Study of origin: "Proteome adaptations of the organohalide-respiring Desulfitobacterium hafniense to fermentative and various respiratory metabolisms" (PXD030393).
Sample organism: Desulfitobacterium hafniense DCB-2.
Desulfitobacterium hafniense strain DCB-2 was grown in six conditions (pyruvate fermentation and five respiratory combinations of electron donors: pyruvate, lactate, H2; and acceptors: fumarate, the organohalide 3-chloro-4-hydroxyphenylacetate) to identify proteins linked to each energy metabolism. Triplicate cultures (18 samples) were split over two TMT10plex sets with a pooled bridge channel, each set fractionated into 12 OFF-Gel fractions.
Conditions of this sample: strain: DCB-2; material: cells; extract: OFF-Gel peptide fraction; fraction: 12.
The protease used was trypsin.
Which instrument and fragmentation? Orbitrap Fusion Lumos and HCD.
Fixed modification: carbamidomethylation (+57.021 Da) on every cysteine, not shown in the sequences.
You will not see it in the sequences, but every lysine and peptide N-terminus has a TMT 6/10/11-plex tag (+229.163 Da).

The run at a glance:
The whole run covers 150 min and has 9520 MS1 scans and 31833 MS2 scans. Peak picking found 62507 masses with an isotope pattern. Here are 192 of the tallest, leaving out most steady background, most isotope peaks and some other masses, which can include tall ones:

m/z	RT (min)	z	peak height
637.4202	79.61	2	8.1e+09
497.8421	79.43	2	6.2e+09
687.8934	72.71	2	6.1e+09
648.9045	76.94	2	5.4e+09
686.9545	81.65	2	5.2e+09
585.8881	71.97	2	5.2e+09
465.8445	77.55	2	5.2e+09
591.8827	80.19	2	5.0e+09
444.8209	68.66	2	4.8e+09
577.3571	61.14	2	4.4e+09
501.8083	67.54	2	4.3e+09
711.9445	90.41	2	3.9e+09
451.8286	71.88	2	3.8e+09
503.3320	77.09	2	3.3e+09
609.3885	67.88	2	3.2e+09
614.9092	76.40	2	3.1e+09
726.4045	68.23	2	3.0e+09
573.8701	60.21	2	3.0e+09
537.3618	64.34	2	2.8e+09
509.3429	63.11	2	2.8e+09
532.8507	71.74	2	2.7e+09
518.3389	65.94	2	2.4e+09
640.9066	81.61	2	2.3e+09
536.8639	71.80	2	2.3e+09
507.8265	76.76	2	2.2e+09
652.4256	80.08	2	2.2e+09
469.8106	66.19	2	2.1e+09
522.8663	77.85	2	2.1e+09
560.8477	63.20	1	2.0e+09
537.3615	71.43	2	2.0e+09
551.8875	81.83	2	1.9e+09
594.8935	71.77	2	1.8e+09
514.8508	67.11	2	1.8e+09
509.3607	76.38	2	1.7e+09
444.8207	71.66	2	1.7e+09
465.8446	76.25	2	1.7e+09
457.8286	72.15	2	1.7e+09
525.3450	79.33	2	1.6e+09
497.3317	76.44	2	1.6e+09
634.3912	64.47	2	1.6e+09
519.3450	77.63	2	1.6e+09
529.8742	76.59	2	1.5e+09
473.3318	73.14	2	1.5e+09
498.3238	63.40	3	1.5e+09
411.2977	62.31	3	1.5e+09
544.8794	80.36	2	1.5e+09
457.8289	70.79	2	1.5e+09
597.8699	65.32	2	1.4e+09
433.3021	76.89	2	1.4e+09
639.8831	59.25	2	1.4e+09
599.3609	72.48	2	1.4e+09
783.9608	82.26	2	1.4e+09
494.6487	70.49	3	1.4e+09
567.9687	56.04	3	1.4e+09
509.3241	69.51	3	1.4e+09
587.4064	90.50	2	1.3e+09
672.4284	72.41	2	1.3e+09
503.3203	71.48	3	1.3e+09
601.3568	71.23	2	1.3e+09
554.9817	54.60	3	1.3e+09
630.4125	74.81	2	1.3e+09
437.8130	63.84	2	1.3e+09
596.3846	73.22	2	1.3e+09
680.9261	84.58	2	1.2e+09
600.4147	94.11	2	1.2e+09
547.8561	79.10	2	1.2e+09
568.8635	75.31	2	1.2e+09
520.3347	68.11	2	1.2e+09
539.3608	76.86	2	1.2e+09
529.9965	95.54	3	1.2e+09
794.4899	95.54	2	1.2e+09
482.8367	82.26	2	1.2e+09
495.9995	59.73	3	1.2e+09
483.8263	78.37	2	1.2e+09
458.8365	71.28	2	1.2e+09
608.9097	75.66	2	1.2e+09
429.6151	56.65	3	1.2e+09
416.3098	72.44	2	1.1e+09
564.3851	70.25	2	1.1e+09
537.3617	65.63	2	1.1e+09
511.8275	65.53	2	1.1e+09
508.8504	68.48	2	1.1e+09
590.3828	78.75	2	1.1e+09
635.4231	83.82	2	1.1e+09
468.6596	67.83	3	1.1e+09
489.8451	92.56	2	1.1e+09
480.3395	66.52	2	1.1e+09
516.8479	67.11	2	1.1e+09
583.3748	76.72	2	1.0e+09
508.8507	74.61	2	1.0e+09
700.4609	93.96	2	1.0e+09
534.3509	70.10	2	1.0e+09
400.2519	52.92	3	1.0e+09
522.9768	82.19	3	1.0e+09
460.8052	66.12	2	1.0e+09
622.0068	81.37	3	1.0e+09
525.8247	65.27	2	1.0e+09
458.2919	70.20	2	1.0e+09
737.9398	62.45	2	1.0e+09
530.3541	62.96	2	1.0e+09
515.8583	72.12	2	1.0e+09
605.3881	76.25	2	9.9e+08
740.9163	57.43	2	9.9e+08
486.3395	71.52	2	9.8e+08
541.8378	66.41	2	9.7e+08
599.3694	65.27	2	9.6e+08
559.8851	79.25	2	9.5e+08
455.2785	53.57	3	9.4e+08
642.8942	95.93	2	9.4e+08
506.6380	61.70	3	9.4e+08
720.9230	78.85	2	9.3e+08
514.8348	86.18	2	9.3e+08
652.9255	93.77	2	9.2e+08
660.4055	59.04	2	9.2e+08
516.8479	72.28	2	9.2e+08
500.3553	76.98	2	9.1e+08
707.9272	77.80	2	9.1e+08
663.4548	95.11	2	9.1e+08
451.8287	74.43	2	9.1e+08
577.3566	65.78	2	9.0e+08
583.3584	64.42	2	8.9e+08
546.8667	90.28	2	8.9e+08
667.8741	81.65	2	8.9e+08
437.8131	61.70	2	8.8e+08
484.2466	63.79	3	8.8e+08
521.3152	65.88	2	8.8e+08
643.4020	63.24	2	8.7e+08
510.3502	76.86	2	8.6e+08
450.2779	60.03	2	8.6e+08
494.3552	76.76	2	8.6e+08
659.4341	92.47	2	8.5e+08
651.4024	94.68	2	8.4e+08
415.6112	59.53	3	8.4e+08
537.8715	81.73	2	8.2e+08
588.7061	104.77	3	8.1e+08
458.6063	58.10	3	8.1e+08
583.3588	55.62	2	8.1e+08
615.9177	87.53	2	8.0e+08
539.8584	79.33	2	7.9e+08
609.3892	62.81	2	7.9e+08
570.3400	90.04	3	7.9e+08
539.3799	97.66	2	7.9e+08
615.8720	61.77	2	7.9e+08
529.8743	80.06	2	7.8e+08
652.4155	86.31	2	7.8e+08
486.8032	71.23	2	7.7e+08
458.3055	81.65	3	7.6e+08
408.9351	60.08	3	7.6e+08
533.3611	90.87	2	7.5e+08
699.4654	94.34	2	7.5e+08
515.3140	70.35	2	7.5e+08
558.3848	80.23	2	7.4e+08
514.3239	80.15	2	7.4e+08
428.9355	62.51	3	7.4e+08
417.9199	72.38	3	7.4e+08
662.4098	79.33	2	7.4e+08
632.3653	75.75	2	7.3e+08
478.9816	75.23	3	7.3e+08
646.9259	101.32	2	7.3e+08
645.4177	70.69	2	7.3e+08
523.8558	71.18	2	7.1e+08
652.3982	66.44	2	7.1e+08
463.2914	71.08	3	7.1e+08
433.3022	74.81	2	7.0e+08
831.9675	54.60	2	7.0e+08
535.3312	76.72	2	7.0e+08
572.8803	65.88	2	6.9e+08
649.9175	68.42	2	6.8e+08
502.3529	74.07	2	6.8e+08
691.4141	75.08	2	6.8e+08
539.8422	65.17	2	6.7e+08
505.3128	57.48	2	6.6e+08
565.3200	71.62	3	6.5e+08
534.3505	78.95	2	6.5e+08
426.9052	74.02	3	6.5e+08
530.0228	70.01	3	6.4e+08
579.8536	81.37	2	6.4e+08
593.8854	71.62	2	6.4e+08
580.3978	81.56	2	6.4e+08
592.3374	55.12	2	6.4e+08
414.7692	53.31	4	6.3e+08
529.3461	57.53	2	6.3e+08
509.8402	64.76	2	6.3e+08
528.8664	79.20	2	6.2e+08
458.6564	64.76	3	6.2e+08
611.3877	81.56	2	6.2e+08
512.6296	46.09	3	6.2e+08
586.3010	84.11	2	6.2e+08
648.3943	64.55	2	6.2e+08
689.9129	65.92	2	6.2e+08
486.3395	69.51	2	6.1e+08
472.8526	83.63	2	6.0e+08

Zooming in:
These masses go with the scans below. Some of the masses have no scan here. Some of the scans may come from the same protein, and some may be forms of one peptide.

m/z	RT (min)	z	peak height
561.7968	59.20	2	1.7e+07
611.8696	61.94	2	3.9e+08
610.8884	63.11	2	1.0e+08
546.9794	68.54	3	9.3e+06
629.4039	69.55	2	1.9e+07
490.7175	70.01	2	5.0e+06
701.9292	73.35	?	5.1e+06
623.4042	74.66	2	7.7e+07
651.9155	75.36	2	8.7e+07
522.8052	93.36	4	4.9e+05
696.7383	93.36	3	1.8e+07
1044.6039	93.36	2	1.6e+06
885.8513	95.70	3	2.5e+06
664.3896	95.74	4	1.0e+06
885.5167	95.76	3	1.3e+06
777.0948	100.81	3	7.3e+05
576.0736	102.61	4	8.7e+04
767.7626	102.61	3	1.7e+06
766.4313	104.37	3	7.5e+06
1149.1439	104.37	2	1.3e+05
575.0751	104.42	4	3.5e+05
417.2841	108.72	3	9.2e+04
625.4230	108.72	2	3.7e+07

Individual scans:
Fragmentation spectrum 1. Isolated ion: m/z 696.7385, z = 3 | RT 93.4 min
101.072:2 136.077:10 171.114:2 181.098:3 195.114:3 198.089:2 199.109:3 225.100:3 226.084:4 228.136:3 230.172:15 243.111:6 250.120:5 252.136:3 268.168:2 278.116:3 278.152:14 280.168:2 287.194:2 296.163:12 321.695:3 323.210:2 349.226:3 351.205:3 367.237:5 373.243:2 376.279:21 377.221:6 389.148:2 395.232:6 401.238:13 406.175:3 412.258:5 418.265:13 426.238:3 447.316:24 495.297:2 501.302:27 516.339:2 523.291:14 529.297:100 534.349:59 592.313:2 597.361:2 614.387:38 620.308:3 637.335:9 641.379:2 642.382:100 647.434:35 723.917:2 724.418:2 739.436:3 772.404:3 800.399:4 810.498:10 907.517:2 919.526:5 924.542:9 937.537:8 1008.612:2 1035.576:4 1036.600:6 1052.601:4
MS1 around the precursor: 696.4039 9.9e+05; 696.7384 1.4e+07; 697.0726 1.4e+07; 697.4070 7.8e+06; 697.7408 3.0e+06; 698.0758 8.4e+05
Proposed peptides:
- GNQIPPTVQNYLSAK: very high, 99%
What each peak is:
101.072  immonium Q
136.077  immonium Y
171.114  int. PT-CO
181.098  int. PT-H2O
195.114  int. PP
199.109  int. PT
228.136  int. VQ
230.172  intact tag
243.111  int. NQ
250.120  int. NY-CO
278.116  int. NY
278.152  int. PPT-H2O
287.194  b1
296.163  int. PPT
373.243  a2
376.279  y1
395.232  int. PPTV
401.238  b2
406.175  int. QNY
426.238  int. PTVQ
447.316  y2
501.302  a3
516.339  y3-H2O
523.291  int. PPTVQ
529.297  b3
534.349  y3
614.387  a4
637.335  int. PPTVQN
642.382  b4
647.434  y4
723.917  y11++
724.418  y11++ isotope
739.436  b5
810.498  y5
907.517  y6-NH3
919.526  b7-H2O
924.542  y6
937.537  b7
1008.612  a8
1035.576  y7-NH3
1036.600  b8
1052.601  y7

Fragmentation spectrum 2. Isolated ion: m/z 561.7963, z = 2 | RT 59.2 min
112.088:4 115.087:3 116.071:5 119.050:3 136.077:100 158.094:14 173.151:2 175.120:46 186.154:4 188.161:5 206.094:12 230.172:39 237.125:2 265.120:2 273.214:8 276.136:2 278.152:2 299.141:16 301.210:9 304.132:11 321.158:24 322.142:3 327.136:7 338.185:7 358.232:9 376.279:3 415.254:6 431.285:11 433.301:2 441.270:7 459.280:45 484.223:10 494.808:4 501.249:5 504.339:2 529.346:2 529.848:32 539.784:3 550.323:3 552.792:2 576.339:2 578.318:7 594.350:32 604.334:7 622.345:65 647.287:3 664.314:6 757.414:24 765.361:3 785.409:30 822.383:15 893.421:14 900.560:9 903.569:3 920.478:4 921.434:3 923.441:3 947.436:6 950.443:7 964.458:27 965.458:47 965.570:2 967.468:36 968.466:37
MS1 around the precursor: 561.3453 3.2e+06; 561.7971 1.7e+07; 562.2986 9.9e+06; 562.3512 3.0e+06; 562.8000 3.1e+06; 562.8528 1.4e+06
Proposed peptides:
- AGTYYYR: very high, 99%
What each peak is:
112.088  immonium R-NH3
136.077  immonium Y
158.094  y1-NH3
175.120  y1
230.172  intact tag
237.125  int. TY-CO
265.120  int. TY
273.214  a1
299.141  int. YY-CO
301.210  b1
304.132  int. GTY-H2O
321.158  y2-NH3
322.142  int. GTY
327.136  int. YY
338.185  y2
358.232  b2
431.285  a3
441.270  b3-H2O
459.280  b3
484.223  y3-NH3
501.249  y3
552.792  precursor-H2O++
594.350  a4
604.334  b4-H2O
622.345  b4
647.287  y4-NH3
664.314  y4
757.414  a5
765.361  y5
785.409  b5
822.383  y6

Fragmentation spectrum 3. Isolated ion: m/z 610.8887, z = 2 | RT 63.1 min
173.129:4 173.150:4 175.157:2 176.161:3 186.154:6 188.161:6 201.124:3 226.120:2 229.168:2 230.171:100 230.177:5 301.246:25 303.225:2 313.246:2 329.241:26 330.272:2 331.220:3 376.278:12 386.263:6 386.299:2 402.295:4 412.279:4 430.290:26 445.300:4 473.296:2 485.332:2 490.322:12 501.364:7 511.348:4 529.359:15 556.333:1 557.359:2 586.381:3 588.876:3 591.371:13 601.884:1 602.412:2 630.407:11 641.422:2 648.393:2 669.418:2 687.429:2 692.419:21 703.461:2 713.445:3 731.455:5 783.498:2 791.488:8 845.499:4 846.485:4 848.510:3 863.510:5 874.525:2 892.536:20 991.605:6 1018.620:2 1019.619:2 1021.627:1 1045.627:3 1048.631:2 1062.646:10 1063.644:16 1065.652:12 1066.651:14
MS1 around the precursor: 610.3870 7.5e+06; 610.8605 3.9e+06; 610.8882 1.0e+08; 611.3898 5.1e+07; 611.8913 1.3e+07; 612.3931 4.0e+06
Proposed peptides:
- VTVTTNK: very high, 99%
What each peak is:
173.129  int. TV-CO
201.124  int. TV
230.171  intact tag
301.246  a1
329.241  b1
376.278  y1
402.295  a2
412.279  b2-H2O
430.290  b2
473.296  y2-NH3
490.322  y2
501.364  a3
511.348  b3-H2O
529.359  b3
591.371  y3
601.884  precursor-H2O++
602.412  a4
630.407  b4
692.419  y4
703.461  a5
713.445  b5-H2O
731.455  b5
791.488  y5
845.499  b6
874.525  y6-H2O
892.536  y6

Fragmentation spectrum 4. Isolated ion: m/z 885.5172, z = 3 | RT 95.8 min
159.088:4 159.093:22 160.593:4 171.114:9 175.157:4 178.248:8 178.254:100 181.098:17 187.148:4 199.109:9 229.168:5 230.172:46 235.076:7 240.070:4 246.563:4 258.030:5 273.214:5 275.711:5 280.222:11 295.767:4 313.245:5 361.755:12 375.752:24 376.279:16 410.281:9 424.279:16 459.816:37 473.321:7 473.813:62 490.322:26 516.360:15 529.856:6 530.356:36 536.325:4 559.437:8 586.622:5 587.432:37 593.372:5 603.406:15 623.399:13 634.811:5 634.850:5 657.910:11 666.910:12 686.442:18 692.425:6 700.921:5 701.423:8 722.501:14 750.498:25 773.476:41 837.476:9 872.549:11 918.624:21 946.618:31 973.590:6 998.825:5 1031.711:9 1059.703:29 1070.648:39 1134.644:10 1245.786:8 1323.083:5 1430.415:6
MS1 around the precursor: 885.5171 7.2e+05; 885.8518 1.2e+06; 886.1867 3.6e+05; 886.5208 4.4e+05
Proposed peptides:
- KYPVIWSSTPTVSM(ox)LNK: very high, 99%
What each peak is:
159.093  immonium W
171.114  int. TP-CO
181.098  int. TP-H2O
199.109  int. TP
230.172  intact tag
235.076  int. SM(ox)
375.752  b2++
376.279  y1
424.279  b3++
473.813  b4++
490.322  y2
530.356  b5++
559.437  a1
587.432  b1
603.406  y3
623.399  b6++
657.910  b7-H2O++
666.910  b7++
686.442  y4-CH4SO
701.423  b8-H2O++
722.501  a2
750.498  b2
773.476  y5-CH4SO
837.476  y5
872.549  y6-CH4SO
918.624  a4
946.618  b4
973.590  y7-CH4SO
1031.711  a5
1059.703  b5
1070.648  y8-CH4SO
1134.644  y8
1245.786  b6

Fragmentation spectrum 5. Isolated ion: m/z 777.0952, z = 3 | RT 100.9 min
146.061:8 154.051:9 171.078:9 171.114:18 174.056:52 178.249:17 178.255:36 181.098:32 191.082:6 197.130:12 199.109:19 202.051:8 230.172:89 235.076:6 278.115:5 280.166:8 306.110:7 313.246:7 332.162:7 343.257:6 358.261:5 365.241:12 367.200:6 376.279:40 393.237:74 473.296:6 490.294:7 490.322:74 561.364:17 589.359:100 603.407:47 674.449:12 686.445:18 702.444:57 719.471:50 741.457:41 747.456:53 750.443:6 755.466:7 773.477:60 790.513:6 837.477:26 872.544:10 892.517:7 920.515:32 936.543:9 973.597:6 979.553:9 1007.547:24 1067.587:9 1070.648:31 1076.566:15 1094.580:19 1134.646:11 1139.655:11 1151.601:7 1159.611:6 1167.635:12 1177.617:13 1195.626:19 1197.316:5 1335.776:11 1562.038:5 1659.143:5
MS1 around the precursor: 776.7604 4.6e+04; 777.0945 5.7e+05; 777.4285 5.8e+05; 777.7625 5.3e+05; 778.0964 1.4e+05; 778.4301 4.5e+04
Relative to scan 4, this peptide measures about 325.27 Da lighter. Recurring here: that scan's y1, y2, y3, y5 and y8. Shifted by that mass: that scan's b6 to 920.515 (b5 here).
Proposed peptides:
- YPVIW(diox)SSTPTVSM(ox)LNK: high, 90%
What each peak is:
171.114  int. TP-CO
181.098  int. TP-H2O
197.130  int. PV
199.109  int. TP
230.172  intact tag
235.076  int. SM(ox)
278.115  int. W(diox)S-CO
306.110  int. W(diox)S
332.162  int. IW(diox)
365.241  a1
376.279  y1
393.237  b1
473.296  y2-NH3
490.294  b2
490.322  y2
561.364  a3
589.359  b3
603.407  y3
674.449  a4
686.445  y4-CH4SO
702.444  b4
750.443  y4
773.477  y5-CH4SO
837.477  y5
872.544  y6-CH4SO
892.517  a5
920.515  b5
936.543  y6
973.597  y7-CH4SO
979.553  a6
1007.547  b6
1070.648  y8-CH4SO
1076.566  b7-H2O
1094.580  b7
1134.646  y8
1167.635  a8
1177.617  b8-H2O
1195.626  b8

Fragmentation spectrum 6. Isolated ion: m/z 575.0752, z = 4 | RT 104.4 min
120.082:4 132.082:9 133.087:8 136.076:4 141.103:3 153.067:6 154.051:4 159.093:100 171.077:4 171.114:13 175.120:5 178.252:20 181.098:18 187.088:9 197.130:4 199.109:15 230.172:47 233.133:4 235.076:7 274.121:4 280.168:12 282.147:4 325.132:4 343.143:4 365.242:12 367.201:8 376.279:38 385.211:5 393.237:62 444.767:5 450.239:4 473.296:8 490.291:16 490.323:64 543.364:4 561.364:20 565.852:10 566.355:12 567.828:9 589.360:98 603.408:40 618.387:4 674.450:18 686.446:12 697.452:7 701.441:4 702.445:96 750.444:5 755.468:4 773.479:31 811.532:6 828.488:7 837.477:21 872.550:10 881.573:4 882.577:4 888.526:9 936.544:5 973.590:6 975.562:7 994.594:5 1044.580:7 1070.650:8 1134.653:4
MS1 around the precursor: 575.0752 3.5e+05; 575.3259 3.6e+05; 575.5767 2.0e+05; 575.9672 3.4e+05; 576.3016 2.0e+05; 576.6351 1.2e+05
Relative to scan 5, the neutral mass is about 31.99 Da lighter. The peaks in common include that scan's b4, y1, y2, y3, y4, y5, y6 and y8. Moved by the same mass: that scan's b5 to 888.526, b6 to 975.562.
Proposed peptides:
- YPVIWSSTPTVSM(ox)LNK: very high, 99%
What each peak is:
136.076  immonium Y
159.093  immonium W
171.114  int. TP-CO
181.098  int. TP-H2O
197.130  int. PV
199.109  int. TP
230.172  intact tag
235.076  int. SM(ox)
274.121  int. WS
365.242  a1
376.279  y1
385.211  int. PTVS
393.237  b1
473.296  y2-NH3
490.291  b2
490.323  y2
561.364  a3
567.828  y8++
589.360  b3
603.408  y3
674.450  a4
686.446  y4-CH4SO
702.445  b4
750.444  y4
773.479  y5-CH4SO
837.477  y5
872.550  y6-CH4SO
888.526  b5
936.544  y6
973.590  y7-CH4SO
975.562  b6
1044.580  b7-H2O
1070.650  y8-CH4SO
1134.653  y8

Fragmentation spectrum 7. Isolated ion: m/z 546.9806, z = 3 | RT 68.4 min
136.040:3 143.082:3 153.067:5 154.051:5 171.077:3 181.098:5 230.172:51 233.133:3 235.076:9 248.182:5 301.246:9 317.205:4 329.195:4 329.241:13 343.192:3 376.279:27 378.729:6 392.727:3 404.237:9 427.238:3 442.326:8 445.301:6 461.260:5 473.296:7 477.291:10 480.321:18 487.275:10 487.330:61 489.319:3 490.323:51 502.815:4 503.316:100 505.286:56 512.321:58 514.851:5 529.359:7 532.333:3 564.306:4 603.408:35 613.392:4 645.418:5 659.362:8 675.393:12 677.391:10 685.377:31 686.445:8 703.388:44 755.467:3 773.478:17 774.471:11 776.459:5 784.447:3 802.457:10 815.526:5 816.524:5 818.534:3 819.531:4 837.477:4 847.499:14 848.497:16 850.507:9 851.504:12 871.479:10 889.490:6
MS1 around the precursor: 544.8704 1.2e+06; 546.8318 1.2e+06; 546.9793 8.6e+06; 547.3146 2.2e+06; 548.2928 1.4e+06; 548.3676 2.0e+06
Relative to scan 6, this peptide measures about 658.35 Da lighter. The peaks in common include that scan's y1, y2, y3 and y5. Shifted by that mass: that scan's b6 to 317.205 (b1 here).
Proposed peptides:
- SSTPTVSM(ox)LNK: very high, 99%
What each peak is:
230.172  intact tag
317.205  b1
376.279  y1
404.237  b2
473.296  y2-NH3
477.291  a3
487.275  b3-H2O
490.323  y2
505.286  b3
603.408  y3
675.393  a5
685.377  b5-H2O
686.445  y4-CH4SO
703.388  b5
773.478  y5-CH4SO
784.447  b6-H2O
802.457  b6
837.477  y5
871.479  b7-H2O
889.490  b7

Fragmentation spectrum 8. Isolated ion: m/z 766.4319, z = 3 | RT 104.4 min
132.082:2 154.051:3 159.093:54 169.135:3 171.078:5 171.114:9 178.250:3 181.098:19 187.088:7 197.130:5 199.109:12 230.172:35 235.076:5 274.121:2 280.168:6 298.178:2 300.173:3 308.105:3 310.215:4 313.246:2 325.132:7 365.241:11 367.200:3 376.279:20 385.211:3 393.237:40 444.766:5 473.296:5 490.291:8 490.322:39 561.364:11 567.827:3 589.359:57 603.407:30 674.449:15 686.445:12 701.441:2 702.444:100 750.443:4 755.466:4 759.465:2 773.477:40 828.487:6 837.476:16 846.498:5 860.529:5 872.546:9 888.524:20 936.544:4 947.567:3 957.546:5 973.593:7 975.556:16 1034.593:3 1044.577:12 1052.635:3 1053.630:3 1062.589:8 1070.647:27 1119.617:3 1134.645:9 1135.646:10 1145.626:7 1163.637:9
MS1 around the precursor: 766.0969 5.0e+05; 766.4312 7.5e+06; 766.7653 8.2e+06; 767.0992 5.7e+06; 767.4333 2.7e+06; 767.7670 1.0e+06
The same neutral mass as scan 6, at another charge and at about the same time. Shared peaks include that scan's y1, y2, y3, y4, y5, y6, y8 and y8++.
Proposed peptides:
- YPVIWSSTPTVSM(ox)LNK: very high, 99%
What each peak is:
159.093  immonium W
169.135  int. PV-CO
171.114  int. TP-CO
181.098  int. TP-H2O
197.130  int. PV
199.109  int. TP
230.172  intact tag
235.076  int. SM(ox)
274.121  int. WS
280.168  int. PTV-H2O
298.178  int. PTV
300.173  int. IW
310.215  int. PVI
365.241  a1
376.279  y1
385.211  int. PTVS
393.237  b1
473.296  y2-NH3
490.291  b2
490.322  y2
561.364  a3
567.827  y8++
589.359  b3
603.407  y3
674.449  a4
686.445  y4-CH4SO
702.444  b4
750.443  y4
773.477  y5-CH4SO
837.476  y5
860.529  a5
872.546  y6-CH4SO
888.524  b5
936.544  y6
947.567  a6
957.546  b6-H2O
973.593  y7-CH4SO
975.556  b6
1034.593  a7
1044.577  b7-H2O
1062.589  b7
1070.647  y8-CH4SO
1134.645  y8
1135.646  a8
1145.626  b8-H2O
1163.637  b8

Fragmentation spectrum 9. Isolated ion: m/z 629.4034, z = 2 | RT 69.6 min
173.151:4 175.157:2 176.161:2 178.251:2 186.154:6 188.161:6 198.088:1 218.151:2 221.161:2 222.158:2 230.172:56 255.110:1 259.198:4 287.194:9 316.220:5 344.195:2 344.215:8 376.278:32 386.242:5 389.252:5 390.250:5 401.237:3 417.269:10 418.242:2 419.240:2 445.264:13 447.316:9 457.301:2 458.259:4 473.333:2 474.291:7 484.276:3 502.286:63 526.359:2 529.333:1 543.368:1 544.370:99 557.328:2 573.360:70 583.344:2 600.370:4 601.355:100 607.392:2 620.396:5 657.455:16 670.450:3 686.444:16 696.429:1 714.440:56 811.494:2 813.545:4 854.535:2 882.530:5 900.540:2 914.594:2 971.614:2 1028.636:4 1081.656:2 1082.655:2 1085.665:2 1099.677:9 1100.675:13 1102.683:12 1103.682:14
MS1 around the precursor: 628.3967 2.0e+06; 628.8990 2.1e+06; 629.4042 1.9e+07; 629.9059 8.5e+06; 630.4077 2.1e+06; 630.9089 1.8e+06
Proposed peptides:
- GGTGVIPAK: very high, 99%
What each peak is:
230.172  intact tag
259.198  a1
287.194  b1
316.220  a2
344.215  b2
376.278  y1
417.269  a3
445.264  b3
447.316  y2
474.291  a4
484.276  b4-H2O
502.286  b4
526.359  y3-H2O
544.370  y3
573.360  a5
583.344  b5-H2O
601.355  b5
620.396  precursor-H2O++
657.455  y4
686.444  a6
696.429  b6-H2O
714.440  b6
811.494  b7
813.545  y6
854.535  a8
882.530  b8
914.594  y7
971.614  y8

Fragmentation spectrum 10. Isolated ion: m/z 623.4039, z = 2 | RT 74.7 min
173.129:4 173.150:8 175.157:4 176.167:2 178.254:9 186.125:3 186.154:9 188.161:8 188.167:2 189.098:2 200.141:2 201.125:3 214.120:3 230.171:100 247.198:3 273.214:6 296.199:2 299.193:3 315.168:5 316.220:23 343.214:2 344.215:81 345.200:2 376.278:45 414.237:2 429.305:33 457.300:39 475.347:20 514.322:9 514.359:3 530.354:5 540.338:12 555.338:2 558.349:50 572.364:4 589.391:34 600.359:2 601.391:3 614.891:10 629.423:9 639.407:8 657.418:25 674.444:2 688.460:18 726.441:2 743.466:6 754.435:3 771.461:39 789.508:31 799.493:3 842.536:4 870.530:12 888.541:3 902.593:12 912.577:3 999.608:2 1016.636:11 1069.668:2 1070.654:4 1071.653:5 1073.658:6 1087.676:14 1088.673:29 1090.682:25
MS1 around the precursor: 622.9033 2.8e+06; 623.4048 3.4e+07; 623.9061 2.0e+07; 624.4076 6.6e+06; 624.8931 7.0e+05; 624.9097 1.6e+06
Proposed peptides:
- NITVNVK: very high, 99%
What each peak is:
173.129  int. TV-CO
186.125  int. VN-CO
201.125  int. TV
214.120  int. VN
230.171  intact tag
315.168  int. TVN
316.220  a1
344.215  b1
376.278  y1
414.237  int. TVNV
429.305  a2
457.300  b2
475.347  y2
530.354  a3
540.338  b3-H2O
558.349  b3
572.364  y3-NH3
589.391  y3
614.891  precursor-NH3++
629.423  a4
639.407  b4-H2O
657.418  b4
688.460  y4
743.466  a5
754.435  b5-NH3
771.461  b5
789.508  y5
842.536  a6
870.530  b6
902.593  y6

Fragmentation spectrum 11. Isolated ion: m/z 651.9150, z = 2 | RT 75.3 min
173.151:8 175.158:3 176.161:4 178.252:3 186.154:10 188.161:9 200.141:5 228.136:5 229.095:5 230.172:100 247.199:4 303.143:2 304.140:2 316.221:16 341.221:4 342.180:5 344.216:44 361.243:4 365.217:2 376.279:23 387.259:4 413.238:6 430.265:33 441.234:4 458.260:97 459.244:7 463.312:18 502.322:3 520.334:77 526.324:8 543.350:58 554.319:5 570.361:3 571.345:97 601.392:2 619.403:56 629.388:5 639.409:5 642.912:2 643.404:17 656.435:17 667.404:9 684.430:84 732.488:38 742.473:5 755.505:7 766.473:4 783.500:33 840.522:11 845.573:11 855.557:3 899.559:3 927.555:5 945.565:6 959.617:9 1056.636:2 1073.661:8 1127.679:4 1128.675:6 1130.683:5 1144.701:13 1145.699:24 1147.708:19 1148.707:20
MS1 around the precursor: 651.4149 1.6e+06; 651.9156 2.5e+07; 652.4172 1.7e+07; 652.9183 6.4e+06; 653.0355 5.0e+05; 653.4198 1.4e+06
Proposed peptides:
- NNLLVGSK: very high, 99%
What each peak is:
200.141  int. NL-CO
228.136  int. NL
230.172  intact tag
316.221  a1
341.221  int. NLL
344.216  b1
376.279  y1
430.265  a2
441.234  b2-NH3
458.260  b2
463.312  y2
502.322  y3-H2O
520.334  y3
543.350  a3
554.319  b3-NH3
571.345  b3
601.392  y4-H2O
619.403  y4
642.912  precursor-H2O++
643.404  precursor-NH3++
656.435  a4
667.404  b4-NH3
684.430  b4
732.488  y5
755.505  a5
766.473  b5-NH3
783.500  b5
840.522  b6
845.573  y6
899.559  a7
927.555  b7
959.617  y7

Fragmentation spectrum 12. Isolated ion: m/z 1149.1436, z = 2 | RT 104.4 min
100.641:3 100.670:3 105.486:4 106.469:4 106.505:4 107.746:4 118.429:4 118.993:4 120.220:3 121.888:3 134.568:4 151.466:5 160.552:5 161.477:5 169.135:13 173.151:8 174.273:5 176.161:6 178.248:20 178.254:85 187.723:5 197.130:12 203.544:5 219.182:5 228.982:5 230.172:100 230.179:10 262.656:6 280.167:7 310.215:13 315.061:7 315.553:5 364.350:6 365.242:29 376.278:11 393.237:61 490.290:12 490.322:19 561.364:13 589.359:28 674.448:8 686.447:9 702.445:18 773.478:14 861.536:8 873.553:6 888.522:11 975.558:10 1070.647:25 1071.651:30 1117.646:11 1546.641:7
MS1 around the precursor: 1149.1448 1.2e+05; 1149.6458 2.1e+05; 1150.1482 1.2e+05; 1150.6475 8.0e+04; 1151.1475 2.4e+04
The same neutral mass as scan 6, at another charge and at about the same time. Recurring here: scan 6's b1, b2, b3, b4, b5, b6, y1 and y2.
Proposed peptides:
- YPVIWSSTPTVSM(ox)LNK: very high, 99%
What each peak is:
230.172  intact tag
310.215  int. PVI
365.242  a1
376.278  y1
393.237  b1
490.290  b2
490.322  y2
561.364  a3
589.359  b3
674.448  a4
686.447  y4-CH4SO
702.445  b4
773.478  y5-CH4SO
888.522  b5
975.558  b6
1070.647  y8-CH4SO
1071.651  y8-CH4SO isotope

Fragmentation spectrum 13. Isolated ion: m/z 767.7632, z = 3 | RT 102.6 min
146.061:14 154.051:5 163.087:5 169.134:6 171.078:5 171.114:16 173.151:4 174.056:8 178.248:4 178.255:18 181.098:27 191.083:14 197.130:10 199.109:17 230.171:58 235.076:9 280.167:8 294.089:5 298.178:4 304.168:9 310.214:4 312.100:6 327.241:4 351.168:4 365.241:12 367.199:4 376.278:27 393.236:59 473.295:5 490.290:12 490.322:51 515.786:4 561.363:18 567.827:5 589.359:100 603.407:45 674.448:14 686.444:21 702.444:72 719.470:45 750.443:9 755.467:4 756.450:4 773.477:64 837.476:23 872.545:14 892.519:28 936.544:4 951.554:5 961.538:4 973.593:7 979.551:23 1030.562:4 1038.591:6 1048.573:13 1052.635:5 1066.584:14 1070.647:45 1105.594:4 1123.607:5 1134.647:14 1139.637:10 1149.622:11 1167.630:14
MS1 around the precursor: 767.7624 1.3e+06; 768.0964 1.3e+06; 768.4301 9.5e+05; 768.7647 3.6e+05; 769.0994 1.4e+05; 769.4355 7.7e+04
Compared with scan 8, this peptide measures about 3.99 Da heavier. Shared peaks include scan 8's y1, y2, y3, y4, y5, y6, y8 and y8++. Shifted by that mass: that scan's b5 to 892.519, b6 to 979.551, b7 to 1066.584, b8 to 1167.630.
Proposed peptides:
- YPVIW(kyn)SSTPTVSM(ox)LNK: high, 90%
What each peak is:
169.134  int. PV-CO
171.114  int. TP-CO
181.098  int. TP-H2O
197.130  int. PV
199.109  int. TP
230.171  intact tag
235.076  int. SM(ox)
280.167  int. PTV-H2O
298.178  int. PTV
304.168  int. IW(kyn)
310.214  int. PVI
365.241  a1
376.278  y1
393.236  b1
473.295  y2-NH3
490.290  b2
490.322  y2
561.363  a3
567.827  y8++
589.359  b3
603.407  y3
674.448  a4
686.444  y4-CH4SO
702.444  b4
750.443  y4
773.477  y5-CH4SO
837.476  y5
872.545  y6-CH4SO
892.519  b5
936.544  y6
951.554  a6
961.538  b6-H2O
973.593  y7-CH4SO
979.551  b6
1038.591  a7
1048.573  b7-H2O
1066.584  b7
1070.647  y8-CH4SO
1134.647  y8
1139.637  a8
1149.622  b8-H2O
1167.630  b8

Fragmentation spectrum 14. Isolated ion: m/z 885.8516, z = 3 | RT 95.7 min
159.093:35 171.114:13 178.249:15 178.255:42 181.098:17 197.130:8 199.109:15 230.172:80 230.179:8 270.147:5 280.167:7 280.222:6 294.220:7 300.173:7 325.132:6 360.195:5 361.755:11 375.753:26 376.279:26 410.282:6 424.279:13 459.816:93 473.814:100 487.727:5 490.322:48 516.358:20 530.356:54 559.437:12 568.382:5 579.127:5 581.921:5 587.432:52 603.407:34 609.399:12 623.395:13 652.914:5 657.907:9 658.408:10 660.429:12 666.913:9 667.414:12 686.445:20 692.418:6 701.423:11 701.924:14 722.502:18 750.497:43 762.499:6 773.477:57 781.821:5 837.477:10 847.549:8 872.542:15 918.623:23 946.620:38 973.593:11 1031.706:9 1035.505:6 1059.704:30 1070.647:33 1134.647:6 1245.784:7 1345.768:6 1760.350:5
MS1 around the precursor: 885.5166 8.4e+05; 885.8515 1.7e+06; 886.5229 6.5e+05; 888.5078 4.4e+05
Proposed peptides:
- KYPVIWSSTPTVSM(ox)LNK picked at isotope +1: very high, 98%
What each peak is:
159.093  immonium W
171.114  int. TP-CO
181.098  int. TP-H2O
197.130  int. PV
199.109  int. TP
230.172  intact tag
294.220  b1++
300.173  int. IW
360.195  int. YPV
375.753  b2++
376.279  y1
424.279  b3++
473.814  b4++
490.322  y2
530.356  b5++
559.437  a1
587.432  b1
603.407  y3
623.395  b6++
657.907  b7-H2O++
658.408  b7-H2O++ isotope
666.913  b7++
667.414  b7++ isotope
686.445  y4-CH4SO
701.423  b8-H2O++
701.924  b8-H2O++ isotope
722.502  a2
750.497  b2
773.477  y5-CH4SO
837.477  y5
847.549  b3
872.542  y6-CH4SO
918.623  a4
946.620  b4
973.593  y7-CH4SO
1031.706  a5
1059.704  b5
1070.647  y8-CH4SO
1134.647  y8
1245.784  b6
1345.768  y11-CH4SO

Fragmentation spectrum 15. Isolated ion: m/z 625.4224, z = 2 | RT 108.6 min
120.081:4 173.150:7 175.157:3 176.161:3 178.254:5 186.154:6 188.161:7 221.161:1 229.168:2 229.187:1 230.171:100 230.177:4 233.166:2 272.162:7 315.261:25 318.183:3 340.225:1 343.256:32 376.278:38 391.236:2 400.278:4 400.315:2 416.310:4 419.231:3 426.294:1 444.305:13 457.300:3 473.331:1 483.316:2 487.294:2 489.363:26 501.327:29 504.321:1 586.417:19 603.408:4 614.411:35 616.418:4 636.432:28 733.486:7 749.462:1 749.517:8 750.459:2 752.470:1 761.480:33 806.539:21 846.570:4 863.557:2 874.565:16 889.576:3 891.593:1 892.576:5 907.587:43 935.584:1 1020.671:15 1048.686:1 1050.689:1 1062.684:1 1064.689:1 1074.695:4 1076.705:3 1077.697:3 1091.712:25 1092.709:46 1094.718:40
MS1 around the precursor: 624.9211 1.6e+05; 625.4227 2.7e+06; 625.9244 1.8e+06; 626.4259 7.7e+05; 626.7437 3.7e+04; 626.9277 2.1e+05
Proposed peptides:
- LTGLFLK: very high, 99%
What each peak is:
120.081  immonium F
230.171  intact tag
272.162  int. TGL
315.261  a1
318.183  int. GLF
343.256  b1
376.278  y1
416.310  a2
419.231  int. TGLF
426.294  b2-H2O
444.305  b2
473.331  a3
483.316  b3-H2O
489.363  y2
501.327  b3
586.417  a4
614.411  b4
616.418  precursor-H2O++
636.432  y3
733.486  a5
749.517  y4
761.480  b5
806.539  y5
846.570  a6
874.565  b6
889.576  y6-H2O
907.587  y6

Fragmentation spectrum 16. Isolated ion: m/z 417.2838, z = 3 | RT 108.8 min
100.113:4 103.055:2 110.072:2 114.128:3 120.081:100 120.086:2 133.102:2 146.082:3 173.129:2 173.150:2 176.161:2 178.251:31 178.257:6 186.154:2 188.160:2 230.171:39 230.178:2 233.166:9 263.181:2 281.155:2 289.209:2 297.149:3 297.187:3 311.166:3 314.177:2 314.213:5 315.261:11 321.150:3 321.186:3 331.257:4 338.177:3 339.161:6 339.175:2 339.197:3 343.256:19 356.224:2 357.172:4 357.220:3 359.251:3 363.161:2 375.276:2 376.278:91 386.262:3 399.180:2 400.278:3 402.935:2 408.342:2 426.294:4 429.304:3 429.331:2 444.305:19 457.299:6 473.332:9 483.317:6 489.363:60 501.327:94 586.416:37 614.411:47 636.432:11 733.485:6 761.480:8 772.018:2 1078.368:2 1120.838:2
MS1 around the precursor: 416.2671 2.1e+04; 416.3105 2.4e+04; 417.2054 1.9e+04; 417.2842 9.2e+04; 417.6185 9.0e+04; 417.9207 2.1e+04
Same neutral mass as scan 15, in a different charge state and at about the same time. The peaks in common include scan 15's b1, b2, b3, b4, b5, y1, y2 and y3.
Proposed peptides:
- LTGLFLK: very high, 98%
What each peak is:
120.081  immonium F
230.171  intact tag
315.261  a1
343.256  b1
359.251  y1-NH3
376.278  y1
426.294  b2-H2O
444.305  b2
473.332  a3
483.317  b3-H2O
489.363  y2
501.327  b3
586.416  a4
614.411  b4
636.432  y3
733.485  a5
761.480  b5

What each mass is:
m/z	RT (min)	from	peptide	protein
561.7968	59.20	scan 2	AGTYYYR	Ig domain protein (B8FWI4)
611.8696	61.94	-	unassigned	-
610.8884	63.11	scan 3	VTVTTNK	Ig domain protein (B8FWI4)
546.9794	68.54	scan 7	SSTPTVSM(ox)LNK	Ig domain protein (B8FWI4)
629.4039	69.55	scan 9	GGTGVIPAK	Ig domain protein (B8FWI4)
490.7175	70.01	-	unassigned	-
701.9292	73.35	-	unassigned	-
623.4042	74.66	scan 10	NITVNVK	Ig domain protein (B8FWI4)
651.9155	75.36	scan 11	NNLLVGSK	Ig domain protein (B8FWI4)
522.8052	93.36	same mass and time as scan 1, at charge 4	GNQIPPTVQNYLSAK	Ig domain protein (B8FWI4)
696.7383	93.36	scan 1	GNQIPPTVQNYLSAK	Ig domain protein (B8FWI4)
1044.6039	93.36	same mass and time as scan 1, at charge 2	GNQIPPTVQNYLSAK	Ig domain protein (B8FWI4)
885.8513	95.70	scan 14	KYPVIWSSTPTVSM(ox)LNK picked at isotope +1	Ig domain protein (B8FWI4)
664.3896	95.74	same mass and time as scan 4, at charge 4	KYPVIWSSTPTVSM(ox)LNK	Ig domain protein (B8FWI4)
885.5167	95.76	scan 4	KYPVIWSSTPTVSM(ox)LNK	Ig domain protein (B8FWI4)
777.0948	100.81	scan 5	YPVIW(diox)SSTPTVSM(ox)LNK	Ig domain protein (B8FWI4)
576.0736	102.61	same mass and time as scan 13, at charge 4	YPVIW(kyn)SSTPTVSM(ox)LNK	Ig domain protein (B8FWI4)
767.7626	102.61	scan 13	YPVIW(kyn)SSTPTVSM(ox)LNK	Ig domain protein (B8FWI4)
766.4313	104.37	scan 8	YPVIWSSTPTVSM(ox)LNK	Ig domain protein (B8FWI4)
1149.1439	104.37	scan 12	YPVIWSSTPTVSM(ox)LNK	Ig domain protein (B8FWI4)
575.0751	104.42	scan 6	YPVIWSSTPTVSM(ox)LNK	Ig domain protein (B8FWI4)
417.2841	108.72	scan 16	LTGLFLK	Ig domain protein (B8FWI4)
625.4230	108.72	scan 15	LTGLFLK	Ig domain protein (B8FWI4)

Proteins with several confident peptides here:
- Scans 1, 2, 3, 4, 5, 6, 7, 8, 9, 10, 11, 12, 13, 14, 15 and 16: 10 peptides of Ig domain protein (Dhaf_4481, B8FWI4). These scans cover residues 283-297, 306-314, 331-337, 348-354, 374-380, 433-449, 539-546 and 600-606 of its 637 residues.